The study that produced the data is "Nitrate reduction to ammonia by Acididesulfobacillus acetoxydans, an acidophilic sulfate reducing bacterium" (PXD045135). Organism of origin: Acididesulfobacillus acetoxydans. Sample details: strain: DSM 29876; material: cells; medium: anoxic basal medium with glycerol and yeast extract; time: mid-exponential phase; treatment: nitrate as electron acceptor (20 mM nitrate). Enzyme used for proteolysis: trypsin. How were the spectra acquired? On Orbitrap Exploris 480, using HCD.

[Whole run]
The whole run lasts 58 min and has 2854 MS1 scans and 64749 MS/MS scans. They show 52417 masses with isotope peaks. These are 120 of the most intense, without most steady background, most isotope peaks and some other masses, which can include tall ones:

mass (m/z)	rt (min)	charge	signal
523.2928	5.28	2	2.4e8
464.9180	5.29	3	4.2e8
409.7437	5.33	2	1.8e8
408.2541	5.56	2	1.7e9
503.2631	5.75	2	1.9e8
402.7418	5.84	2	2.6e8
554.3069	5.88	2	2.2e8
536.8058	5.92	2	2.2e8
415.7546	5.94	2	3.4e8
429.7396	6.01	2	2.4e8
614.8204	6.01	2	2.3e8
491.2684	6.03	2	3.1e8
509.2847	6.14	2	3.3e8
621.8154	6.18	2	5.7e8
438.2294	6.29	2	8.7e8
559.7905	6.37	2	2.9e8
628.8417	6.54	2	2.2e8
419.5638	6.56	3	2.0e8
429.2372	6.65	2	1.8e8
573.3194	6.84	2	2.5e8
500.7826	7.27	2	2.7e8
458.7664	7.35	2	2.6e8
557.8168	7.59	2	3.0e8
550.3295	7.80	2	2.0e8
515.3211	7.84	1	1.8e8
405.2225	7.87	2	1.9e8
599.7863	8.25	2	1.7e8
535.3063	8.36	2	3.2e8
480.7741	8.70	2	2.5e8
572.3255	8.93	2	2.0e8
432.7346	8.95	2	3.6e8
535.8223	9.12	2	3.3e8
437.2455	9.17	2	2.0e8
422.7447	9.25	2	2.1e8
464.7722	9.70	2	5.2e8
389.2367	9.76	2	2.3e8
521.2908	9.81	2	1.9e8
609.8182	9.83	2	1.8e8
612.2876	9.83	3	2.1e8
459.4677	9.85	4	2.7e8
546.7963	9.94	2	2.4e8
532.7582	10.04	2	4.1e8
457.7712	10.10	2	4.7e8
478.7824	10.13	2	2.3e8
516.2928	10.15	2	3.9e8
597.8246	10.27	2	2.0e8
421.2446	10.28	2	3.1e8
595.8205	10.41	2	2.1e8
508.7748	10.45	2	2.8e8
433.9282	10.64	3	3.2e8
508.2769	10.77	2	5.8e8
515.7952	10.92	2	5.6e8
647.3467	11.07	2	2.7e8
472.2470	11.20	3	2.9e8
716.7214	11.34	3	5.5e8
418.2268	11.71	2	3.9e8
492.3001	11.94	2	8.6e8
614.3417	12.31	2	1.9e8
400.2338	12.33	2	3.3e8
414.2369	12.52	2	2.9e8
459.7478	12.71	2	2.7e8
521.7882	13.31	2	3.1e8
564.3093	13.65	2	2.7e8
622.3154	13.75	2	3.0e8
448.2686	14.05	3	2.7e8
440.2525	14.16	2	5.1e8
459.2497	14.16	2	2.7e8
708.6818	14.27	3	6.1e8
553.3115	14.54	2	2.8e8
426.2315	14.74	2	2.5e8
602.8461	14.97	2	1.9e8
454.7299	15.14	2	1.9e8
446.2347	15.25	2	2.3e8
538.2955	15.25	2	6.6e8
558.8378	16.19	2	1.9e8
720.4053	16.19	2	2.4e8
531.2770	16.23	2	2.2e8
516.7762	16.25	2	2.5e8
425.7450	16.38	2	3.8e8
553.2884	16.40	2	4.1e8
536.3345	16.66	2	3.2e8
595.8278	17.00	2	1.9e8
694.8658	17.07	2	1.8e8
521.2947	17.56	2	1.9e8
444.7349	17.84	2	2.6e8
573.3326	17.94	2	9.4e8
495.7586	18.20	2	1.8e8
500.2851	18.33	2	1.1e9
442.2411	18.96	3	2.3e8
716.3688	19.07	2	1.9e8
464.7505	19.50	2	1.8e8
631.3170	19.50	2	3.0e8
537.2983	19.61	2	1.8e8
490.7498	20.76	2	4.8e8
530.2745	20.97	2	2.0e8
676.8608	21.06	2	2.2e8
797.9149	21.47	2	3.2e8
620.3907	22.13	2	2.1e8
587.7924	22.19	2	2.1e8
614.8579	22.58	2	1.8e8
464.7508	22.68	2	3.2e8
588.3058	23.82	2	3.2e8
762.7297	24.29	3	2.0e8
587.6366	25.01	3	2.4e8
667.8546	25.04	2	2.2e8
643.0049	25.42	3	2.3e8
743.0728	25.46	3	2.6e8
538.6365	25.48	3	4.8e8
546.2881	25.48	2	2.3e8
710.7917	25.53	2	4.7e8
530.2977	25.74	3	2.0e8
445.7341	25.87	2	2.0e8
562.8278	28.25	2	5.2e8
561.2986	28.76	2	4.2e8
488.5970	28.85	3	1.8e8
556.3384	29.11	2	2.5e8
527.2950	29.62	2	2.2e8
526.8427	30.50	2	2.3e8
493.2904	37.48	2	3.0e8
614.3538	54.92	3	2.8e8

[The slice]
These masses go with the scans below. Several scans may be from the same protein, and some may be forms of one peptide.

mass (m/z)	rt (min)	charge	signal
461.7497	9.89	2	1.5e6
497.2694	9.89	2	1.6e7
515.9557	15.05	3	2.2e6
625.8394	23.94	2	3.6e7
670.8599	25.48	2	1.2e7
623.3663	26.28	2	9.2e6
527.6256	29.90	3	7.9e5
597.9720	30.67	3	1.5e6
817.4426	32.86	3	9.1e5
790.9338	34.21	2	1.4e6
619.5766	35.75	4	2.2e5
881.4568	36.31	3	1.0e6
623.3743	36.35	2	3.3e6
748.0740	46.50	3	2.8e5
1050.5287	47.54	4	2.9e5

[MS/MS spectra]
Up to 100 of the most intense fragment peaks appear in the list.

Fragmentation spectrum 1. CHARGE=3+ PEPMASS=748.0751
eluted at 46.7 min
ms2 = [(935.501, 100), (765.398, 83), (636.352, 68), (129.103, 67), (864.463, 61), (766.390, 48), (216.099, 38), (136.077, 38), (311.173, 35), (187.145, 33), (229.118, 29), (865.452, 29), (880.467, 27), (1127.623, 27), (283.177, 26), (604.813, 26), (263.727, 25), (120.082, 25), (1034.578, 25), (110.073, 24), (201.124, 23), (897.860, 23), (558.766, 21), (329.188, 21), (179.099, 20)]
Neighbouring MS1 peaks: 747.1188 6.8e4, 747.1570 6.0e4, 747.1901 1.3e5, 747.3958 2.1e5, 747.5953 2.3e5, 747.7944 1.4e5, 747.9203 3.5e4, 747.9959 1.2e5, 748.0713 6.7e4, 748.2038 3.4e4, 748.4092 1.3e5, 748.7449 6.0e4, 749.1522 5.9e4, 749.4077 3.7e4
What each peak is: 935.501 is y8, 765.398 is y6, 636.352 is y5, 864.463 is y7, 216.099 is b3, 311.173 is b4-H2O, 229.118 is internal-EV, 120.082 is Imm-F, 1034.578 is y9, 201.124 is internal-EV-CO, 329.188 is b4
Putative IDs:
1) GGTLPAVLNAANEVAVESFLNR [fairly high]
Protein: 1-deoxy-D-xylulose 5-phosphate reductoisomerase (dxr, A0A8S0XZQ8)

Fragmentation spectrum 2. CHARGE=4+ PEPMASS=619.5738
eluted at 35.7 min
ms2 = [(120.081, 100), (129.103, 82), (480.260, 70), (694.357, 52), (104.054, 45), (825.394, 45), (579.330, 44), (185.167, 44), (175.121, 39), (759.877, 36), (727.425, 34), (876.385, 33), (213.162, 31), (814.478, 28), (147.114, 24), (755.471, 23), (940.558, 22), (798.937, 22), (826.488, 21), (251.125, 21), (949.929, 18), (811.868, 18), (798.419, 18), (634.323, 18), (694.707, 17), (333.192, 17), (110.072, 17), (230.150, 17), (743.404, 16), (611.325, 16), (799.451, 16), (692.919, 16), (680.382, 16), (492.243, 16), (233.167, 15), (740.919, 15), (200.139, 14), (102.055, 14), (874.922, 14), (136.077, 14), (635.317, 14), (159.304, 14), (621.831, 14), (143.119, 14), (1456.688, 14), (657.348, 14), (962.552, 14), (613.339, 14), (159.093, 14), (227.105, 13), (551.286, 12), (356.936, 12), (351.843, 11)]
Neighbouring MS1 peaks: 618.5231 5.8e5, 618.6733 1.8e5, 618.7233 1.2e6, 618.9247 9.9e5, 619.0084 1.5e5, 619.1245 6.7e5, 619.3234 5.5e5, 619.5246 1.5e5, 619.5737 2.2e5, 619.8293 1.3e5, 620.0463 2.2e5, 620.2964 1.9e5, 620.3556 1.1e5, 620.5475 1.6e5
What each peak is: 120.081 is Imm-F, 694.357 is y11²⁺, 104.054 is Imm-M, 825.394 is y13²⁺, 175.121 is y1, 759.877 is y12²⁺, 727.425 is b7, 826.488 is b8, 102.055 is Imm-E, 874.922 is y14²⁺
Putative IDs:
1) AFRPALAVMMEEEAARELRER [fairly high]
Protein: 1-deoxy-D-xylulose 5-phosphate reductoisomerase (dxr, A0A8S0XZQ8)

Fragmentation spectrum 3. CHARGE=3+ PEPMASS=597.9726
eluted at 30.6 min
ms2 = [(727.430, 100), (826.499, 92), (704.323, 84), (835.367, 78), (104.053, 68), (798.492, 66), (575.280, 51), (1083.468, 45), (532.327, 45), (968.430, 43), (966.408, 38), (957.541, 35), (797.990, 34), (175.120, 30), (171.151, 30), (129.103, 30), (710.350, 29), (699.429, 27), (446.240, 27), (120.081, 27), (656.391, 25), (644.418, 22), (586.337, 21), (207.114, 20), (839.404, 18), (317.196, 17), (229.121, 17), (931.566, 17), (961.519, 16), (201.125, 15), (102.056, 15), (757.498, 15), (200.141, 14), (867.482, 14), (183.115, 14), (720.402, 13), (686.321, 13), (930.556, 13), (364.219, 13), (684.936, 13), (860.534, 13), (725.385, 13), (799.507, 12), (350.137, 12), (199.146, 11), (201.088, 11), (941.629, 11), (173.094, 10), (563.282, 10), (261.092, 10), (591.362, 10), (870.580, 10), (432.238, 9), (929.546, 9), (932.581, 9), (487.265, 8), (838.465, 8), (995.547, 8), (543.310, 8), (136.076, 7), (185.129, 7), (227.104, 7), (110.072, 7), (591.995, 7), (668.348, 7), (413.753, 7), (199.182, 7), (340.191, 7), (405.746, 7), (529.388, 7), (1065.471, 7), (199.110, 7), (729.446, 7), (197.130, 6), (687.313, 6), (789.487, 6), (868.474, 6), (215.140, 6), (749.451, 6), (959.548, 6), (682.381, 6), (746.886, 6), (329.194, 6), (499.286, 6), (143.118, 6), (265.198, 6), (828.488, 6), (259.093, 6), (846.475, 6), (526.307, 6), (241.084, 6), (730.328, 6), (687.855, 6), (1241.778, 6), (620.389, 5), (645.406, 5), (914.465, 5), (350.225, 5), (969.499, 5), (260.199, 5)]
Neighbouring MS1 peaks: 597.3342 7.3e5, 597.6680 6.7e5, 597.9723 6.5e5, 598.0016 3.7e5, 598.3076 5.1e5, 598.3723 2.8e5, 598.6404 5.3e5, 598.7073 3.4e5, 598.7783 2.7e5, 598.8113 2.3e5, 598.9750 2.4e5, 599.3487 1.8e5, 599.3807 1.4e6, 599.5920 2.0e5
Compared with scan 2, this peptide measures about 683.37 Da lighter. Shared peaks include that scan's b7, b8 and y1.
What each peak is: 727.430 is b7, 826.499 is b8, 704.323 is y6, 835.367 is y7, 104.053 is Imm-M, 575.280 is y5, 966.408 is y8, 957.541 is b9, 175.120 is y1, 446.240 is y4, 120.081 is Imm-F, 656.391 is b6, 317.196 is y3, 102.056 is Imm-E, 686.321 is y6-H2O, 364.219 is b7²⁺, 201.088 is internal-EA, 173.094 is internal-EA-CO, 261.092 is internal-ME, 929.546 is a9, 543.310 is b5, 185.129 is internal-AL, 413.753 is b8²⁺, 1065.471 is y9, 259.093 is internal-EE, 241.084 is internal-EE-H2O
Putative IDs:
1) AFRPALAVMMEEEAAR [high]
Protein: 1-deoxy-D-xylulose 5-phosphate reductoisomerase (dxr, A0A8S0XZQ8)
Apparently also in the isolation window: IDEEFMAWR, 2+, precursor 598.78. Ions: 229.121 is b2, 432.238 is y3, 563.282 is y4, 710.350 is y5, 968.430 is y7, 1083.468 is y8

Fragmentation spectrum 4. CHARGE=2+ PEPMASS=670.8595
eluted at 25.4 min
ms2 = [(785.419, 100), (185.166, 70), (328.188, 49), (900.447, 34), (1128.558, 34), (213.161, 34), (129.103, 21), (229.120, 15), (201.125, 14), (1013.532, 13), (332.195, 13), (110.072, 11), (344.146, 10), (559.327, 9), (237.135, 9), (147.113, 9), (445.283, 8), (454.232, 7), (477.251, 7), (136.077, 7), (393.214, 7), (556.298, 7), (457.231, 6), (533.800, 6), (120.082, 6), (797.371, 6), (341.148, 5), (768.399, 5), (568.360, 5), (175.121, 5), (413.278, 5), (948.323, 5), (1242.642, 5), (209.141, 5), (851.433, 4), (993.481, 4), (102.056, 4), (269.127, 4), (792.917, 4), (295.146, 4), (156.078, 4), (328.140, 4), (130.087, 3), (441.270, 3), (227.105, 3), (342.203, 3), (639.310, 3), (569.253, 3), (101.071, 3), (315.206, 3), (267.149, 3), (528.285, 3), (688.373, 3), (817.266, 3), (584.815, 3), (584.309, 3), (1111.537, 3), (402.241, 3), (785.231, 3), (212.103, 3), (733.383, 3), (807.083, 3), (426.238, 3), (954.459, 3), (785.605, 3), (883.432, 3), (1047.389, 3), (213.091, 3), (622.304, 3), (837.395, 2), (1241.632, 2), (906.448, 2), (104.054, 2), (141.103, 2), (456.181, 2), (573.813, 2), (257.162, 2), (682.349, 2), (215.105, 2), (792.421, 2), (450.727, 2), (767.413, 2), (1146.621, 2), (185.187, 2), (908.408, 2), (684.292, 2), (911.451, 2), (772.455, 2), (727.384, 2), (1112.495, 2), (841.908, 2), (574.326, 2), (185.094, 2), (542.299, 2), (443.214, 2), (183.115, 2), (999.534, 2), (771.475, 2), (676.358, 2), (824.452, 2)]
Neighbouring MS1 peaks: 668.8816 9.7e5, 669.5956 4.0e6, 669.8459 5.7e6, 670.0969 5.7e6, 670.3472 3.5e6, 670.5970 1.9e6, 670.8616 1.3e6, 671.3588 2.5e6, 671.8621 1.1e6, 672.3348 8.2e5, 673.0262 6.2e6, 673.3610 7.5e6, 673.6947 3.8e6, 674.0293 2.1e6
What each peak is: 785.419 is y7, 185.166 is a2, 328.188 is b3, 900.447 is y8, 1128.558 is y10, 213.161 is b2, 129.103 is y1-H2O, 229.120 is internal-LD, 201.125 is internal-LD-CO, 1013.532 is y9, 332.195 is y3, 344.146 is internal-DLD, 559.327 is y5, 147.113 is y1, 445.283 is y4, 454.232 is internal-PENI, 393.214 is y7²⁺, 556.298 is b5, 457.231 is internal-LDLD, 341.148 is internal-PEN, 768.399 is y7-NH3, 413.278 is a4, 102.056 is Imm-E, 130.087 is y1-NH3, 441.270 is b4, 227.105 is internal-PE, 342.203 is internal-LDL, 639.310 is internal-PENIGQ, 101.071 is Imm-Q, 688.373 is y6, 1111.537 is y10-NH3, 1241.632 is y11, 257.162 is y2-H2O, 450.727 is y8²⁺, 767.413 is y7-H2O, 542.299 is y5-NH3
Putative IDs:
1) VLDLDPENIGQK [high]
Protein: Heavy-metal chelation domain protein (DEACI_0595, A0A8S0W6L2)

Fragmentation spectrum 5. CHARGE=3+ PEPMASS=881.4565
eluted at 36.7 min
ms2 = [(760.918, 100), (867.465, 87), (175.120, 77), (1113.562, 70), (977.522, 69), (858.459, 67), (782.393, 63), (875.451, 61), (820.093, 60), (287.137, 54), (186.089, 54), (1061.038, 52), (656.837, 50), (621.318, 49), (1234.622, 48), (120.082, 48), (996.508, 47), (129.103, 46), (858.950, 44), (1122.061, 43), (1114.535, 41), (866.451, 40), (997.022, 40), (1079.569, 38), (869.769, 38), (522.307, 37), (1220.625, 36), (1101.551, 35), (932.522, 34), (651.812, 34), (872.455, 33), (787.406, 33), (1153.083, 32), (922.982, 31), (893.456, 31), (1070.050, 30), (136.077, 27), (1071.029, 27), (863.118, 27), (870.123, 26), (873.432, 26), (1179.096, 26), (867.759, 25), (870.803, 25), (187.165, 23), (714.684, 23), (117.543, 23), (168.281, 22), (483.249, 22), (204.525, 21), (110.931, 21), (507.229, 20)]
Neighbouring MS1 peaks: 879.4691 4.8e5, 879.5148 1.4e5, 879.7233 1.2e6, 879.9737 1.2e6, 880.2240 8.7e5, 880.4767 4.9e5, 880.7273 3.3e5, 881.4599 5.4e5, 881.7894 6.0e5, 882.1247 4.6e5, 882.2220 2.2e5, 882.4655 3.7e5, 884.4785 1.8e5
What each peak is: 760.918 is y12²⁺, 175.120 is y1, 1113.562 is y18-NH3²⁺, 858.459 is y14-NH3²⁺, 782.393 is b13²⁺, 875.451 is precursor-H2O³⁺, 287.137 is b3, 186.089 is b2, 1061.038 is b18²⁺, 1234.622 is b21²⁺, 120.082 is Imm-F, 996.508 is b17²⁺, 1122.061 is y18²⁺, 522.307 is y4, 1220.625 is y20-NH3²⁺, 932.522 is y8, 1153.083 is b20²⁺, 922.982 is y15-NH3²⁺, 1070.050 is y17-NH3²⁺, 136.077 is Imm-Y
Putative IDs:
1) GQTLSFFEPDRERFPALELAYR [fairly high]
Protein: 1-deoxy-D-xylulose 5-phosphate reductoisomerase (dxr, A0A8S0XZQ8)

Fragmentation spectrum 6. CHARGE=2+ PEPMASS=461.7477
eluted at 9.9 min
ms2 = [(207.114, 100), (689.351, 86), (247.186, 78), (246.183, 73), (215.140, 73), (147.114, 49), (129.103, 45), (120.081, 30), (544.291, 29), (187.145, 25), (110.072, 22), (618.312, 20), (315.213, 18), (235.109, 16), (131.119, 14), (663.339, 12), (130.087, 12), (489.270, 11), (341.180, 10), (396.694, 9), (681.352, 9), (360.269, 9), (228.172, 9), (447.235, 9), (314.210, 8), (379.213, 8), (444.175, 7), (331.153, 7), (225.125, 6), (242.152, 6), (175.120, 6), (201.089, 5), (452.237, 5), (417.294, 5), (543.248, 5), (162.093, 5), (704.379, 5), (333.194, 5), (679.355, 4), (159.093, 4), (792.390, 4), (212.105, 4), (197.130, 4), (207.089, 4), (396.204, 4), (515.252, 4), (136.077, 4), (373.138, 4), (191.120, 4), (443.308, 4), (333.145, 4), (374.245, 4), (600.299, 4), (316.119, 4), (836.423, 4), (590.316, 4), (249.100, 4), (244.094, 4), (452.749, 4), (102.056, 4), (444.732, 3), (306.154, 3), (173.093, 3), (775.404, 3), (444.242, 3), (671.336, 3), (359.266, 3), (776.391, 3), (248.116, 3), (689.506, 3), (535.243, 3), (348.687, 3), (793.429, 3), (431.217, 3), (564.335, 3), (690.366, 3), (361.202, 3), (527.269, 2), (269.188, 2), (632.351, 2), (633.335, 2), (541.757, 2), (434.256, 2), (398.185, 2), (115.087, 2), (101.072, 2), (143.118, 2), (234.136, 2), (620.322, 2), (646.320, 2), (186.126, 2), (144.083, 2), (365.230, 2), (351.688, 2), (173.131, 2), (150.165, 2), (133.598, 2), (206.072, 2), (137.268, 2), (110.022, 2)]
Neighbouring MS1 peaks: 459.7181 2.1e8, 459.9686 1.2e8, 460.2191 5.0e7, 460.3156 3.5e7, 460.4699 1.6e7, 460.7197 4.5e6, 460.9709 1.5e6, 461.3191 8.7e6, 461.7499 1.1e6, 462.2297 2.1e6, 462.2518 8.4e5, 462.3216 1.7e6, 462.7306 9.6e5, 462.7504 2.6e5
What each peak is: 147.114 is y1, 129.103 is y1-H2O, 544.291 is y4, 110.072 is Imm-H, 130.087 is y1-NH3, 341.180 is y5²⁺, 396.694 is y6-NH3²⁺, 681.352 is y5, 447.235 is y3, 379.213 is b3, 225.125 is b2-NH3, 242.152 is b2, 333.194 is y2, 159.093 is Imm-W, 792.390 is y6-NH3, 590.316 is b5, 452.749 is precursor-H2O²⁺, 776.391 is b6, 361.202 is b3-H2O, 527.269 is y4-NH3, 101.072 is Imm-Q
Putative IDs:
1) LQHPNWK [fairly high]
Protein: 1-deoxy-D-xylulose 5-phosphate reductoisomerase (dxr, A0A8S0XZQ8)

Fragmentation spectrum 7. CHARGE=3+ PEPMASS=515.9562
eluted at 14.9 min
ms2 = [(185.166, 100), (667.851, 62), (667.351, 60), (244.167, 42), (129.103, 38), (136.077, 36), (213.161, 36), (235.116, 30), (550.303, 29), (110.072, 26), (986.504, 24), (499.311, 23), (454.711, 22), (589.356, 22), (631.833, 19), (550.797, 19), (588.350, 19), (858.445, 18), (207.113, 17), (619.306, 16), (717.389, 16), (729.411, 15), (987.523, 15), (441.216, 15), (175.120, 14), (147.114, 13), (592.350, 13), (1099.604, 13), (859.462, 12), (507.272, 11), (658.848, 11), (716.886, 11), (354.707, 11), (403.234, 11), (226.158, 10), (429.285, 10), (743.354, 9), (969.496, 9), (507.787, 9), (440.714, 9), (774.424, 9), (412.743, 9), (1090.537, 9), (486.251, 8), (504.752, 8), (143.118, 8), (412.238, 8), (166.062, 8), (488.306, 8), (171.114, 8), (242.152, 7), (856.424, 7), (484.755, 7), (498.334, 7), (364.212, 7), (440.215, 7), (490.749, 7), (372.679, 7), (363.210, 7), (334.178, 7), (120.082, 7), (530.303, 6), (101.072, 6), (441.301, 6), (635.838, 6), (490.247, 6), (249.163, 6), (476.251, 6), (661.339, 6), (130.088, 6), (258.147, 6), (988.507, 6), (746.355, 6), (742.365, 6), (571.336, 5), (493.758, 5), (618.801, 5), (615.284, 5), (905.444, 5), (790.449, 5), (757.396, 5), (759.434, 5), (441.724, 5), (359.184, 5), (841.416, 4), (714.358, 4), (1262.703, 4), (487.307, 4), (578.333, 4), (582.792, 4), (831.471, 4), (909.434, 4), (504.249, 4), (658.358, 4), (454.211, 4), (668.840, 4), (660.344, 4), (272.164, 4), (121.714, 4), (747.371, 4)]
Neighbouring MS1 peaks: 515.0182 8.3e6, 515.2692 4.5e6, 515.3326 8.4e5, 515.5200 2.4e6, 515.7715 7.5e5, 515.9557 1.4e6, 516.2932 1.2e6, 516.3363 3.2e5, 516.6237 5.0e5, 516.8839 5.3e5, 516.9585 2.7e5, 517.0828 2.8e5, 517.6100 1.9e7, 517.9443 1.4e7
What each peak is: 185.166 is a2, 667.851 is y11²⁺ iso1, 667.351 is y11²⁺, 244.167 is y2, 129.103 is y1-H2O, 136.077 is Imm-Y, 213.161 is b2, 550.303 is y9²⁺, 110.072 is Imm-H, 986.504 is y8, 631.833 is y10²⁺, 858.445 is y7, 717.389 is y12²⁺ iso1, 729.411 is y6, 147.114 is y1, 592.350 is y5, 1099.604 is y9, 658.848 is y11-NH3²⁺, 716.886 is y12²⁺, 226.158 is y2-H2O, 429.285 is y4, 969.496 is y8-NH3, 486.251 is internal-HYGK, 143.118 is internal-VA-CO, 171.114 is internal-VA, 242.152 is internal-IQ, 484.755 is y8-H2O²⁺, 334.178 is internal-VAY, 101.072 is Imm-Q, 476.251 is internal-AYIQ, 130.088 is y1-NH3, 493.758 is y8²⁺, 841.416 is y7-NH3
Putative IDs:
1) IVAYIQEHYGKPK [high]
Protein: Heavy-metal chelation domain protein (DEACI_0595, A0A8S0W6L2)

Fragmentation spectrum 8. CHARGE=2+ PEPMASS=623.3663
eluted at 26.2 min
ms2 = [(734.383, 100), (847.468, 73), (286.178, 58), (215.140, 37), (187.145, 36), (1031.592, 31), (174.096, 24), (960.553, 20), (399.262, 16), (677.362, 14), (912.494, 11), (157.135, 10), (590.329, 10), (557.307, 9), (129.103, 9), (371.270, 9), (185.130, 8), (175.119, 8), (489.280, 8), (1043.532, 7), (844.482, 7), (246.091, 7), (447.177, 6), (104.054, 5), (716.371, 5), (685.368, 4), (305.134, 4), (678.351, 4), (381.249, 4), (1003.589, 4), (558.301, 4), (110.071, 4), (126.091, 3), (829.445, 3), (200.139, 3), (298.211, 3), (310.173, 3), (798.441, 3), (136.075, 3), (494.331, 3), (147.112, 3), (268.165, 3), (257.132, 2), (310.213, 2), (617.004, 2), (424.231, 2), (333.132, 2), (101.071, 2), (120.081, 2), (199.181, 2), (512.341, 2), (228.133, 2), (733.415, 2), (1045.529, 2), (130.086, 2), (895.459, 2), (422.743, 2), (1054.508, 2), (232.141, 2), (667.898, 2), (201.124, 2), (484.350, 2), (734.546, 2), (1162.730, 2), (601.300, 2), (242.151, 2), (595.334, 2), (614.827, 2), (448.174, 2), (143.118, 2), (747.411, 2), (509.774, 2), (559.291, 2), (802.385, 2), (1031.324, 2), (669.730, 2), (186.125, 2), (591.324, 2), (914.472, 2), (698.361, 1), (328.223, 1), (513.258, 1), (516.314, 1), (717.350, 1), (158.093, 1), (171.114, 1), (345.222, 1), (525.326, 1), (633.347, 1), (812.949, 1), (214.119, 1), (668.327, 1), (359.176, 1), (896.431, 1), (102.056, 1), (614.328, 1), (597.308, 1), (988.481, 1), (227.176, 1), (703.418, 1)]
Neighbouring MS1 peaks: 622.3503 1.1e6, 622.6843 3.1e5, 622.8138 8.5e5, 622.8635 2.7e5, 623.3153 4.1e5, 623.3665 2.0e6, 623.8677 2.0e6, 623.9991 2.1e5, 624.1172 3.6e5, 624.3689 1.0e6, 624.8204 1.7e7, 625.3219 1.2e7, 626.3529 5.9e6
What each peak is: 734.383 is y8, 847.468 is y9, 286.178 is b3, 215.140 is b2, 187.145 is a2, 1031.592 is y11, 960.553 is y10, 399.262 is b4, 677.362 is y7, 157.135 is internal-LA-CO, 590.329 is y6, 371.270 is a4, 185.130 is internal-LA, 175.119 is y1, 489.280 is y5, 716.371 is y8-H2O, 381.249 is b4-H2O, 268.165 is b3-H2O, 199.181 is internal-IL-CO, 232.141 is y2, 201.124 is internal-SI, 143.118 is internal-LG-CO, 717.350 is y8-NH3, 158.093 is y1-NH3, 171.114 is internal-LG, 227.176 is internal-IL
Putative IDs:
1) TLAILGSTGSIGR [high]
Protein: 1-deoxy-D-xylulose 5-phosphate reductoisomerase (dxr, A0A8S0XZQ8)

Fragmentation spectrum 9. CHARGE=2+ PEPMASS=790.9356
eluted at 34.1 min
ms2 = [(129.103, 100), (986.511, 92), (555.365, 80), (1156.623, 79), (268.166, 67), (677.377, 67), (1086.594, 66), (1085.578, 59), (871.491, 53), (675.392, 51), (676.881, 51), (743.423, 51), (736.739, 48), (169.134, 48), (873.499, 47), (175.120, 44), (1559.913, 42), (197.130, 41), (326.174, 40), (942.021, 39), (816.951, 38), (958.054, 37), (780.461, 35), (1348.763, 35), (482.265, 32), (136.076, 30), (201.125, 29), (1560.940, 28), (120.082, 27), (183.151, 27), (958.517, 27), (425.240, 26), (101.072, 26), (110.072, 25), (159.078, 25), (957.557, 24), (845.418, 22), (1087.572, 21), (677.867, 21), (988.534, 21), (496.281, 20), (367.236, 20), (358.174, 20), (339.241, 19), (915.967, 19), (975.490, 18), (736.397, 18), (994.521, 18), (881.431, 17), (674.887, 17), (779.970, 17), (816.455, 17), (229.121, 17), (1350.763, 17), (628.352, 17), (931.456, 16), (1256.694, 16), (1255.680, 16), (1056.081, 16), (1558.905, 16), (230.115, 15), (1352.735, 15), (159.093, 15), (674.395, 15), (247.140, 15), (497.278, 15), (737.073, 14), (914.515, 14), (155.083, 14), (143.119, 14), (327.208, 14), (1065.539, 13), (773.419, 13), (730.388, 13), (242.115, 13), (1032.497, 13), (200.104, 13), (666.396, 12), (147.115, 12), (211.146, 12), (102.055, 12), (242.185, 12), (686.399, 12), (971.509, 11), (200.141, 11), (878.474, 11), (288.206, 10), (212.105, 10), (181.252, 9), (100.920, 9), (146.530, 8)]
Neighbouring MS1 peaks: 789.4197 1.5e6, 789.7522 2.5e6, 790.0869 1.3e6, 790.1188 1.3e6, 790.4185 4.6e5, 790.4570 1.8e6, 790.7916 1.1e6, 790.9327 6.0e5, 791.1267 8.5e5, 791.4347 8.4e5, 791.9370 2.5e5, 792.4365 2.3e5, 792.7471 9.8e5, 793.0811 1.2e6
What each peak is: 986.511 is y9, 555.365 is y5, 1156.623 is y11, 268.166 is internal-PVA, 677.377 is y13²⁺ iso1, 1085.578 is y10, 871.491 is y8, 676.881 is y13²⁺, 743.423 is y7, 175.120 is y1, 326.174 is b3, 482.265 is internal-PVAVD, 201.125 is a2, 425.240 is b4, 101.072 is Imm-Q, 496.281 is b5, 367.236 is internal-PVAV, 229.121 is b2, 628.352 is y12²⁺, 1256.694 is y12 iso1, 1255.680 is y12, 1352.735 is y13, 686.399 is y6, 288.206 is y2
Putative IDs:
1) DLPVAVDQGMPGLLR [high]
Protein: 1-deoxy-D-xylulose 5-phosphate reductoisomerase (dxr, A0A8S0XZQ8)

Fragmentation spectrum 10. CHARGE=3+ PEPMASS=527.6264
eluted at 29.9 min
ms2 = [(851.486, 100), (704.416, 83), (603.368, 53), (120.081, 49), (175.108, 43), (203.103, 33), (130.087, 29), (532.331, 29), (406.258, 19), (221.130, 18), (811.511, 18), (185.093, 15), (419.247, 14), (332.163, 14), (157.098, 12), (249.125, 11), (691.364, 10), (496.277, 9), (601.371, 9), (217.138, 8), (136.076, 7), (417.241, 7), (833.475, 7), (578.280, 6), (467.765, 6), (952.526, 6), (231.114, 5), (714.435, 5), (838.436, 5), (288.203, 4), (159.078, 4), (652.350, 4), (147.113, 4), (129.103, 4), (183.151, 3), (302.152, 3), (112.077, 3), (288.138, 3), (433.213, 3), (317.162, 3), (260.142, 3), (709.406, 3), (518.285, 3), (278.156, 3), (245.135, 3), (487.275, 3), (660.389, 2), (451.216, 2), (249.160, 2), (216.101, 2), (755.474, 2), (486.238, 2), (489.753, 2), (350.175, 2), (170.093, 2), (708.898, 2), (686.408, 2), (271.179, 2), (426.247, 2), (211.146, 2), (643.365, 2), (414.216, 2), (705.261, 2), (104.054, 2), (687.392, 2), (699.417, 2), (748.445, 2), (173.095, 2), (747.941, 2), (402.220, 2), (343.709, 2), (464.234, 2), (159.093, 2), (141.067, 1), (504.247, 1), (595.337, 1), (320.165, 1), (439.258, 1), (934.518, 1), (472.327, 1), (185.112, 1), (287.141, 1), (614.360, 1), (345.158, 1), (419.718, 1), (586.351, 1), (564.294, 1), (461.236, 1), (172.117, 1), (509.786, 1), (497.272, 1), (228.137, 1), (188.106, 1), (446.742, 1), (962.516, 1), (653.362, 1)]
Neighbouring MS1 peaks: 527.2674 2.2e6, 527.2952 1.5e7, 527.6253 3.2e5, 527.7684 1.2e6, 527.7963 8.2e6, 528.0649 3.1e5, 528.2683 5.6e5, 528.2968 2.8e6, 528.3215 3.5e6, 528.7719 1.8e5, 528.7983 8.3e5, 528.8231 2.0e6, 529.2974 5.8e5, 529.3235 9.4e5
Same neutral mass as scan 9, at another charge, but 4 min earlier. Shared peaks include that scan's b5, y2 and y6.
What each peak is: 496.277 is b5, 838.436 is b8, 288.203 is y2, 686.408 is y6, 271.179 is y2-NH3, 104.054 is Imm-M, 343.709 is y6²⁺, 595.337 is b6
Putative IDs:
1) DLPVAVDQGMPGLLR [medium]
Protein: 1-deoxy-D-xylulose 5-phosphate reductoisomerase (dxr, A0A8S0XZQ8), if the peptide is right
Apparently also in the isolation window: TTFTALMLR, 2+, precursor 527.29. Ions: 203.103 is b2, 350.175 is b3, 419.247 is y3, 532.331 is y4, 603.368 is y5, 704.416 is y6, 851.486 is y7, 952.526 is y8

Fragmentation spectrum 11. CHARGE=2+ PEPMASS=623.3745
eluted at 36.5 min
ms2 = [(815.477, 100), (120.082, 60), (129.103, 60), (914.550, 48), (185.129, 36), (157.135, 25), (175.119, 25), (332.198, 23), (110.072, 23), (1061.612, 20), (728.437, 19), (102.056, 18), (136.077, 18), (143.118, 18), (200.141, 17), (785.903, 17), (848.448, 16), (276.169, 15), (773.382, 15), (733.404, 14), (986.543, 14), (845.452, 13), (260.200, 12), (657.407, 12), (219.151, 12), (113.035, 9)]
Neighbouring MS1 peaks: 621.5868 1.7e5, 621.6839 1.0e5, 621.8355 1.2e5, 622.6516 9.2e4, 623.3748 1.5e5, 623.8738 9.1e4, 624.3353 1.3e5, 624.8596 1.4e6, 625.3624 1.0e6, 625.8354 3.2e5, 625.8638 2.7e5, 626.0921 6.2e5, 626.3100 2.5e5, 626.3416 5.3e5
What each peak is: 815.477 is y8, 120.082 is Imm-F, 914.550 is y9, 185.129 is b2, 157.135 is a2, 175.119 is y1, 332.198 is b3, 1061.612 is y10, 728.437 is y7, 657.407 is y6
Putative IDs:
1) ALFVSALNALAR [high]
Protein: Heavy-metal chelation domain protein (DEACI_0595, A0A8S0W6L2)

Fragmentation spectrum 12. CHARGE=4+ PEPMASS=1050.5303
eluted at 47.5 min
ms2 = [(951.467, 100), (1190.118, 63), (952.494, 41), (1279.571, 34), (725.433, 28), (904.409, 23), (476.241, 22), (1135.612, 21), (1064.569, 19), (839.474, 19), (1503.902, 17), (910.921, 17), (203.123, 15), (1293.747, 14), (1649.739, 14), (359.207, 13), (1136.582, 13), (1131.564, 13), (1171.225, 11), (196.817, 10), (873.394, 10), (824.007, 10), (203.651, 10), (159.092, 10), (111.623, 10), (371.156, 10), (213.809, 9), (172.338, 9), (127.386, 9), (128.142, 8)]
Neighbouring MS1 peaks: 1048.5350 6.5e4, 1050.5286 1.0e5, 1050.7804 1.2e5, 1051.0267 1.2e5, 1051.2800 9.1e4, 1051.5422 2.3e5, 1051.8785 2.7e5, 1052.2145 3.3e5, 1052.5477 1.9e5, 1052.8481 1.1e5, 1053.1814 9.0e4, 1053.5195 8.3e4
What each peak is: 951.467 is y8, 1190.118 is y22²⁺, 476.241 is y8²⁺, 1064.569 is y9, 910.921 is b17²⁺, 203.123 is a2, 159.092 is Imm-W
Putative IDs:
1) MVEADLGGSRGQAFTNWPGTFQGSLTEILALPLADNHER [low]
Protein: Heavy-metal chelation domain protein (DEACI_0595, A0A8S0W6L2), if the peptide is right

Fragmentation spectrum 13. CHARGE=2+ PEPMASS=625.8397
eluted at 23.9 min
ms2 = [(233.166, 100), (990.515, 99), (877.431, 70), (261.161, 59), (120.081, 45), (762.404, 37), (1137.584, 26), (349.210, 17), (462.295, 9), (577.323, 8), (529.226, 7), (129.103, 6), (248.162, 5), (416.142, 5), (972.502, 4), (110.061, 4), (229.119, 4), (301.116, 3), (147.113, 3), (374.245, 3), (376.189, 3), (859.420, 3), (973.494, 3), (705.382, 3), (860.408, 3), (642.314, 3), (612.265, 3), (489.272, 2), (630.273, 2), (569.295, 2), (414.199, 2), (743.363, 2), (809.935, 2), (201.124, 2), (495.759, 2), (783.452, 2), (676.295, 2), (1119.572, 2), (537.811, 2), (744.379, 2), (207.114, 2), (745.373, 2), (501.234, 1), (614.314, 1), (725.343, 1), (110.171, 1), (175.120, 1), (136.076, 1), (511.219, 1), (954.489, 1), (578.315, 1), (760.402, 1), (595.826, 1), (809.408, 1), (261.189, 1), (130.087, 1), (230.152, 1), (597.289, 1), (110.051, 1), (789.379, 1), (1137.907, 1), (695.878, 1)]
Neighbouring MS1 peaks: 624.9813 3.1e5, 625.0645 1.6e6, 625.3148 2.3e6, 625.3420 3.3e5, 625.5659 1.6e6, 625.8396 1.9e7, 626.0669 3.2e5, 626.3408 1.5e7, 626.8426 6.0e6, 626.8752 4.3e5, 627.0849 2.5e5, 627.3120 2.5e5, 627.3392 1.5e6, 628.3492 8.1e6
What each peak is: 233.166 is a2, 990.515 is y9, 877.431 is y8, 261.161 is b2, 120.081 is Imm-F, 762.404 is y7, 1137.584 is y10, 349.210 is y3, 462.295 is y4, 577.323 is y5, 129.103 is y1-H2O, 248.162 is y2, 416.142 is internal-DGQD, 972.502 is y9-H2O, 229.119 is internal-LD, 301.116 is internal-DGQ, 147.113 is y1, 374.245 is b3, 376.189 is internal-FLD, 859.420 is y8-H2O, 973.494 is y9-NH3, 705.382 is y6, 860.408 is y8-NH3, 489.272 is b4, 569.295 is y10²⁺, 414.199 is internal-LDGQ, 201.124 is internal-LD-CO, 495.759 is y9²⁺, 1119.572 is y10-H2O, 745.373 is y7-NH3, 130.087 is y1-NH3, 230.152 is y2-H2O, 789.379 is b7
Putative IDs:
1) IFLDGQDITTK [high]
Protein: ABC transporter (DEACI_2398, A0A8S0X5K1)

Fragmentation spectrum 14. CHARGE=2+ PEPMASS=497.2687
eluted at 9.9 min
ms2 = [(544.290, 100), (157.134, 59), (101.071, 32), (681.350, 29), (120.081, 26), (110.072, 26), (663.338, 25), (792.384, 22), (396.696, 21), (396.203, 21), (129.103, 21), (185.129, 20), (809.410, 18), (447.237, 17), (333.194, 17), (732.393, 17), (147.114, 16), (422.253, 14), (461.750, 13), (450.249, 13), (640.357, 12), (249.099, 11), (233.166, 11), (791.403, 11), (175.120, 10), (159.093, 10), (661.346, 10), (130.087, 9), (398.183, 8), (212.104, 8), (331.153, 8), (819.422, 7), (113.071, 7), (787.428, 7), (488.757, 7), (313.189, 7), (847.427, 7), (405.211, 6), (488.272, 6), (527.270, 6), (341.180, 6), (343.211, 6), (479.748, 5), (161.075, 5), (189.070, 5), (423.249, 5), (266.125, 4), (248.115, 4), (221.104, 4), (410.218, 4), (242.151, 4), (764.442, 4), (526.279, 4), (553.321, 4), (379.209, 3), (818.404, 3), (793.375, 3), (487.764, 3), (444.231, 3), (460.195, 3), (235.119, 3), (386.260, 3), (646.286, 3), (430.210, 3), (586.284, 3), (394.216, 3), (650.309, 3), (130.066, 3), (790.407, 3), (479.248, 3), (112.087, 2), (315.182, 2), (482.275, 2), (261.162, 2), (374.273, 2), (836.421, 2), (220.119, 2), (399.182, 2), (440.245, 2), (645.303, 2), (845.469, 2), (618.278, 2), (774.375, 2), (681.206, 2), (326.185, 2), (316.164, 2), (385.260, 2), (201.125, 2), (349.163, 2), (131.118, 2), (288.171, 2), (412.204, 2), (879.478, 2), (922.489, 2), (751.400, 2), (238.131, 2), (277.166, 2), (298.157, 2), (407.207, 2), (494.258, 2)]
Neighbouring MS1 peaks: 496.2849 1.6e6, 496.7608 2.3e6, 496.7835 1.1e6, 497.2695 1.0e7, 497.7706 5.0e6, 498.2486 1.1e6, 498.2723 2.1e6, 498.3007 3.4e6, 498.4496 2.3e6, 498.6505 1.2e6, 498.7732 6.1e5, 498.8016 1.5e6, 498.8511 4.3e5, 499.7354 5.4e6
Compared with scan 6, this peptide measures about 71.04 Da heavier. The two peak together, so the shorter may have broken off the longer in the ion source. Recurring here: scan 6's y1, y2, y3, y4, y5 and y5²⁺. Moved by the same mass: that scan's b2 to 313.189 (b3 here), b3 to 450.249 (b4 here), b5 to 661.346 (b6 here), b6 to 847.427 (b7 here).
What each peak is: 544.290 is y4, 157.134 is a2, 101.071 is Imm-Q, 681.350 is y5, 110.072 is Imm-H, 792.384 is y6-NH3, 396.696 is y6-NH3²⁺, 129.103 is y1-H2O, 185.129 is b2, 809.410 is y6, 447.237 is y3, 333.194 is y2, 147.114 is y1, 422.253 is a4, 461.750 is y7²⁺, 450.249 is b4, 159.093 is Imm-W, 661.346 is b6, 130.087 is y1-NH3, 398.183 is internal-PNW, 212.104 is internal-PN, 488.757 is precursor-NH3²⁺, 313.189 is b3, 847.427 is b7, 405.211 is y6²⁺, 341.180 is y5²⁺, 266.125 is internal-QH, 242.151 is internal-LQ, 526.279 is y4-H2O, 379.209 is internal-LQH, 235.119 is internal-HP, 430.210 is y3-NH3, 315.182 is y2-H2O, 316.164 is y2-NH3, 349.163 is internal-HPN, 922.489 is y7, 238.131 is internal-QH-CO
Putative IDs:
1) ALQHPNWK [high]
Protein: 1-deoxy-D-xylulose 5-phosphate reductoisomerase (dxr, A0A8S0XZQ8)

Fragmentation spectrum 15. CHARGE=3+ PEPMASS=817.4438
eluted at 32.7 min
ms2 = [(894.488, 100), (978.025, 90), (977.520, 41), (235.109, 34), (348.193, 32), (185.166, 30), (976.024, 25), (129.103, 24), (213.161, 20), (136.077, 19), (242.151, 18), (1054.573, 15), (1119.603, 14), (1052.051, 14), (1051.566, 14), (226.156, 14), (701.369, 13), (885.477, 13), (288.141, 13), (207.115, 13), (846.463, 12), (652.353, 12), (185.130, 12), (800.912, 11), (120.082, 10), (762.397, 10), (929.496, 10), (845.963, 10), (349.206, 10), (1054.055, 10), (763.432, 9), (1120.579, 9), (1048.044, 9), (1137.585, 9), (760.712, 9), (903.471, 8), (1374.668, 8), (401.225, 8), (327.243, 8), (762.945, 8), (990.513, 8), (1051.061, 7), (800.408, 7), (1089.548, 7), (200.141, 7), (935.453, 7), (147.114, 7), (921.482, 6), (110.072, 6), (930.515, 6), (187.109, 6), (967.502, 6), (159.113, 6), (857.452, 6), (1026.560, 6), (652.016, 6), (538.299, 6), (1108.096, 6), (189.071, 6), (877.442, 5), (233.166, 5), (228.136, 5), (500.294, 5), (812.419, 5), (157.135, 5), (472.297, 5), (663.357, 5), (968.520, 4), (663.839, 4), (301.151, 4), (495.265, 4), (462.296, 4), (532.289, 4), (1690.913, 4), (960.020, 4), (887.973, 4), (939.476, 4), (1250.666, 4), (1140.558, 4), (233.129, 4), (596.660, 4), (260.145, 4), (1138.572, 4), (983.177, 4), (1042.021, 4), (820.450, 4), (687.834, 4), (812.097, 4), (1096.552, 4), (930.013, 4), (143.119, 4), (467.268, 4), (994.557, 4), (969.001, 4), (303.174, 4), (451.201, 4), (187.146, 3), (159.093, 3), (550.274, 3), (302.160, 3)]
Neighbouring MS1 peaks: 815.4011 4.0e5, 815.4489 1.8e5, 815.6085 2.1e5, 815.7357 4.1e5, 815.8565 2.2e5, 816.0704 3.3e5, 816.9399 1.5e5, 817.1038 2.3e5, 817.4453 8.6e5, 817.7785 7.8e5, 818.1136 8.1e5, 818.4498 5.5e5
Relative to scan 13, this peptide measures about 1199.64 Da heavier. Shared peaks include that scan's y1, y3, y4, y7, y8, y9 and y10.
What each peak is: 894.488 is y17²⁺, 185.166 is a2, 976.024 is y18²⁺, 129.103 is y1-H2O, 213.161 is b2, 136.077 is Imm-Y, 1119.603 is y21²⁺, 1051.566 is b20²⁺, 885.477 is y17-H2O²⁺, 288.141 is internal-MGV, 846.463 is y16²⁺ iso1, 120.082 is Imm-F, 762.397 is y7, 845.963 is y16²⁺, 349.206 is y3, 1054.055 is y20²⁺, 1120.579 is y10-NH3, 1137.585 is y10, 401.225 is b4, 990.513 is y9, 147.114 is y1, 967.502 is y18-NH3²⁺, 857.452 is b8, 538.299 is internal-PPSAGK, 877.442 is y8, 500.294 is b5, 472.297 is a5, 663.357 is b6, 462.296 is y4, 1690.913 is y16, 1250.666 is y11, 451.201 is internal-MGVY
Putative IDs:
1) VIMGVYPPSAGKIFLDGQDITTK [high]
Protein: ABC transporter (DEACI_2398, A0A8S0X5K1)

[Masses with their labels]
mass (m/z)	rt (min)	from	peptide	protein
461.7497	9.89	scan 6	LQHPNWK	dxr
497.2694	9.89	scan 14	ALQHPNWK	dxr
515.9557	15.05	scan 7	IVAYIQEHYGKPK	Heavy-metal chelation domain protein (A0A8S0W6L2)
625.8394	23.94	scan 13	IFLDGQDITTK	ABC transporter (A0A8S0X5K1)
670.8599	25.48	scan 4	VLDLDPENIGQK	Heavy-metal chelation domain protein (A0A8S0W6L2)
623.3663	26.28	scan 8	TLAILGSTGSIGR	dxr
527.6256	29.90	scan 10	DLPVAVDQGMPGLLR (uncertain)	dxr, if the peptide is right
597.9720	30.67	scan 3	AFRPALAVMMEEEAAR	dxr
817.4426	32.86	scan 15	VIMGVYPPSAGKIFLDGQDITTK	ABC transporter (A0A8S0X5K1)
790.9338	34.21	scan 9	DLPVAVDQGMPGLLR	dxr
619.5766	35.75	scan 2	AFRPALAVMMEEEAARELRER	dxr
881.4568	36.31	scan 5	GQTLSFFEPDRERFPALELAYR	dxr
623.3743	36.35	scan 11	ALFVSALNALAR	Heavy-metal chelation domain protein (A0A8S0W6L2)
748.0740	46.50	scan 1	GGTLPAVLNAANEVAVESFLNR	dxr
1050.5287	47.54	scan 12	MVEADLGGSRGQAFTNWPGTFQGSLTEILALPLADNHER (uncertain)	Heavy-metal chelation domain protein (A0A8S0W6L2), if the peptide is right

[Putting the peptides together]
- Scans 1, 2, 3, 5, 6, 8, 9 and 14: 8 peptides of 1-deoxy-D-xylulose 5-phosphate reductoisomerase (dxr, A0A8S0XZQ8). These scans cover residues 3-15, 48-68, 71-85, 193-200, 288-309 and 314-335 of its 382 residues. Scan 10 may belong here too.
- Scans 4, 7 and 11: 3 peptides of Heavy-metal chelation domain protein (DEACI_0595, A0A8S0W6L2). These scans cover residues 97-108, 131-143 and 165-176 of its 245 residues. Scan 12 may belong here too.
- Scans 13 and 15: 2 peptides of ABC transporter (DEACI_2398, A0A8S0X5K1). These scans cover residues 49-71 of its 249 residues.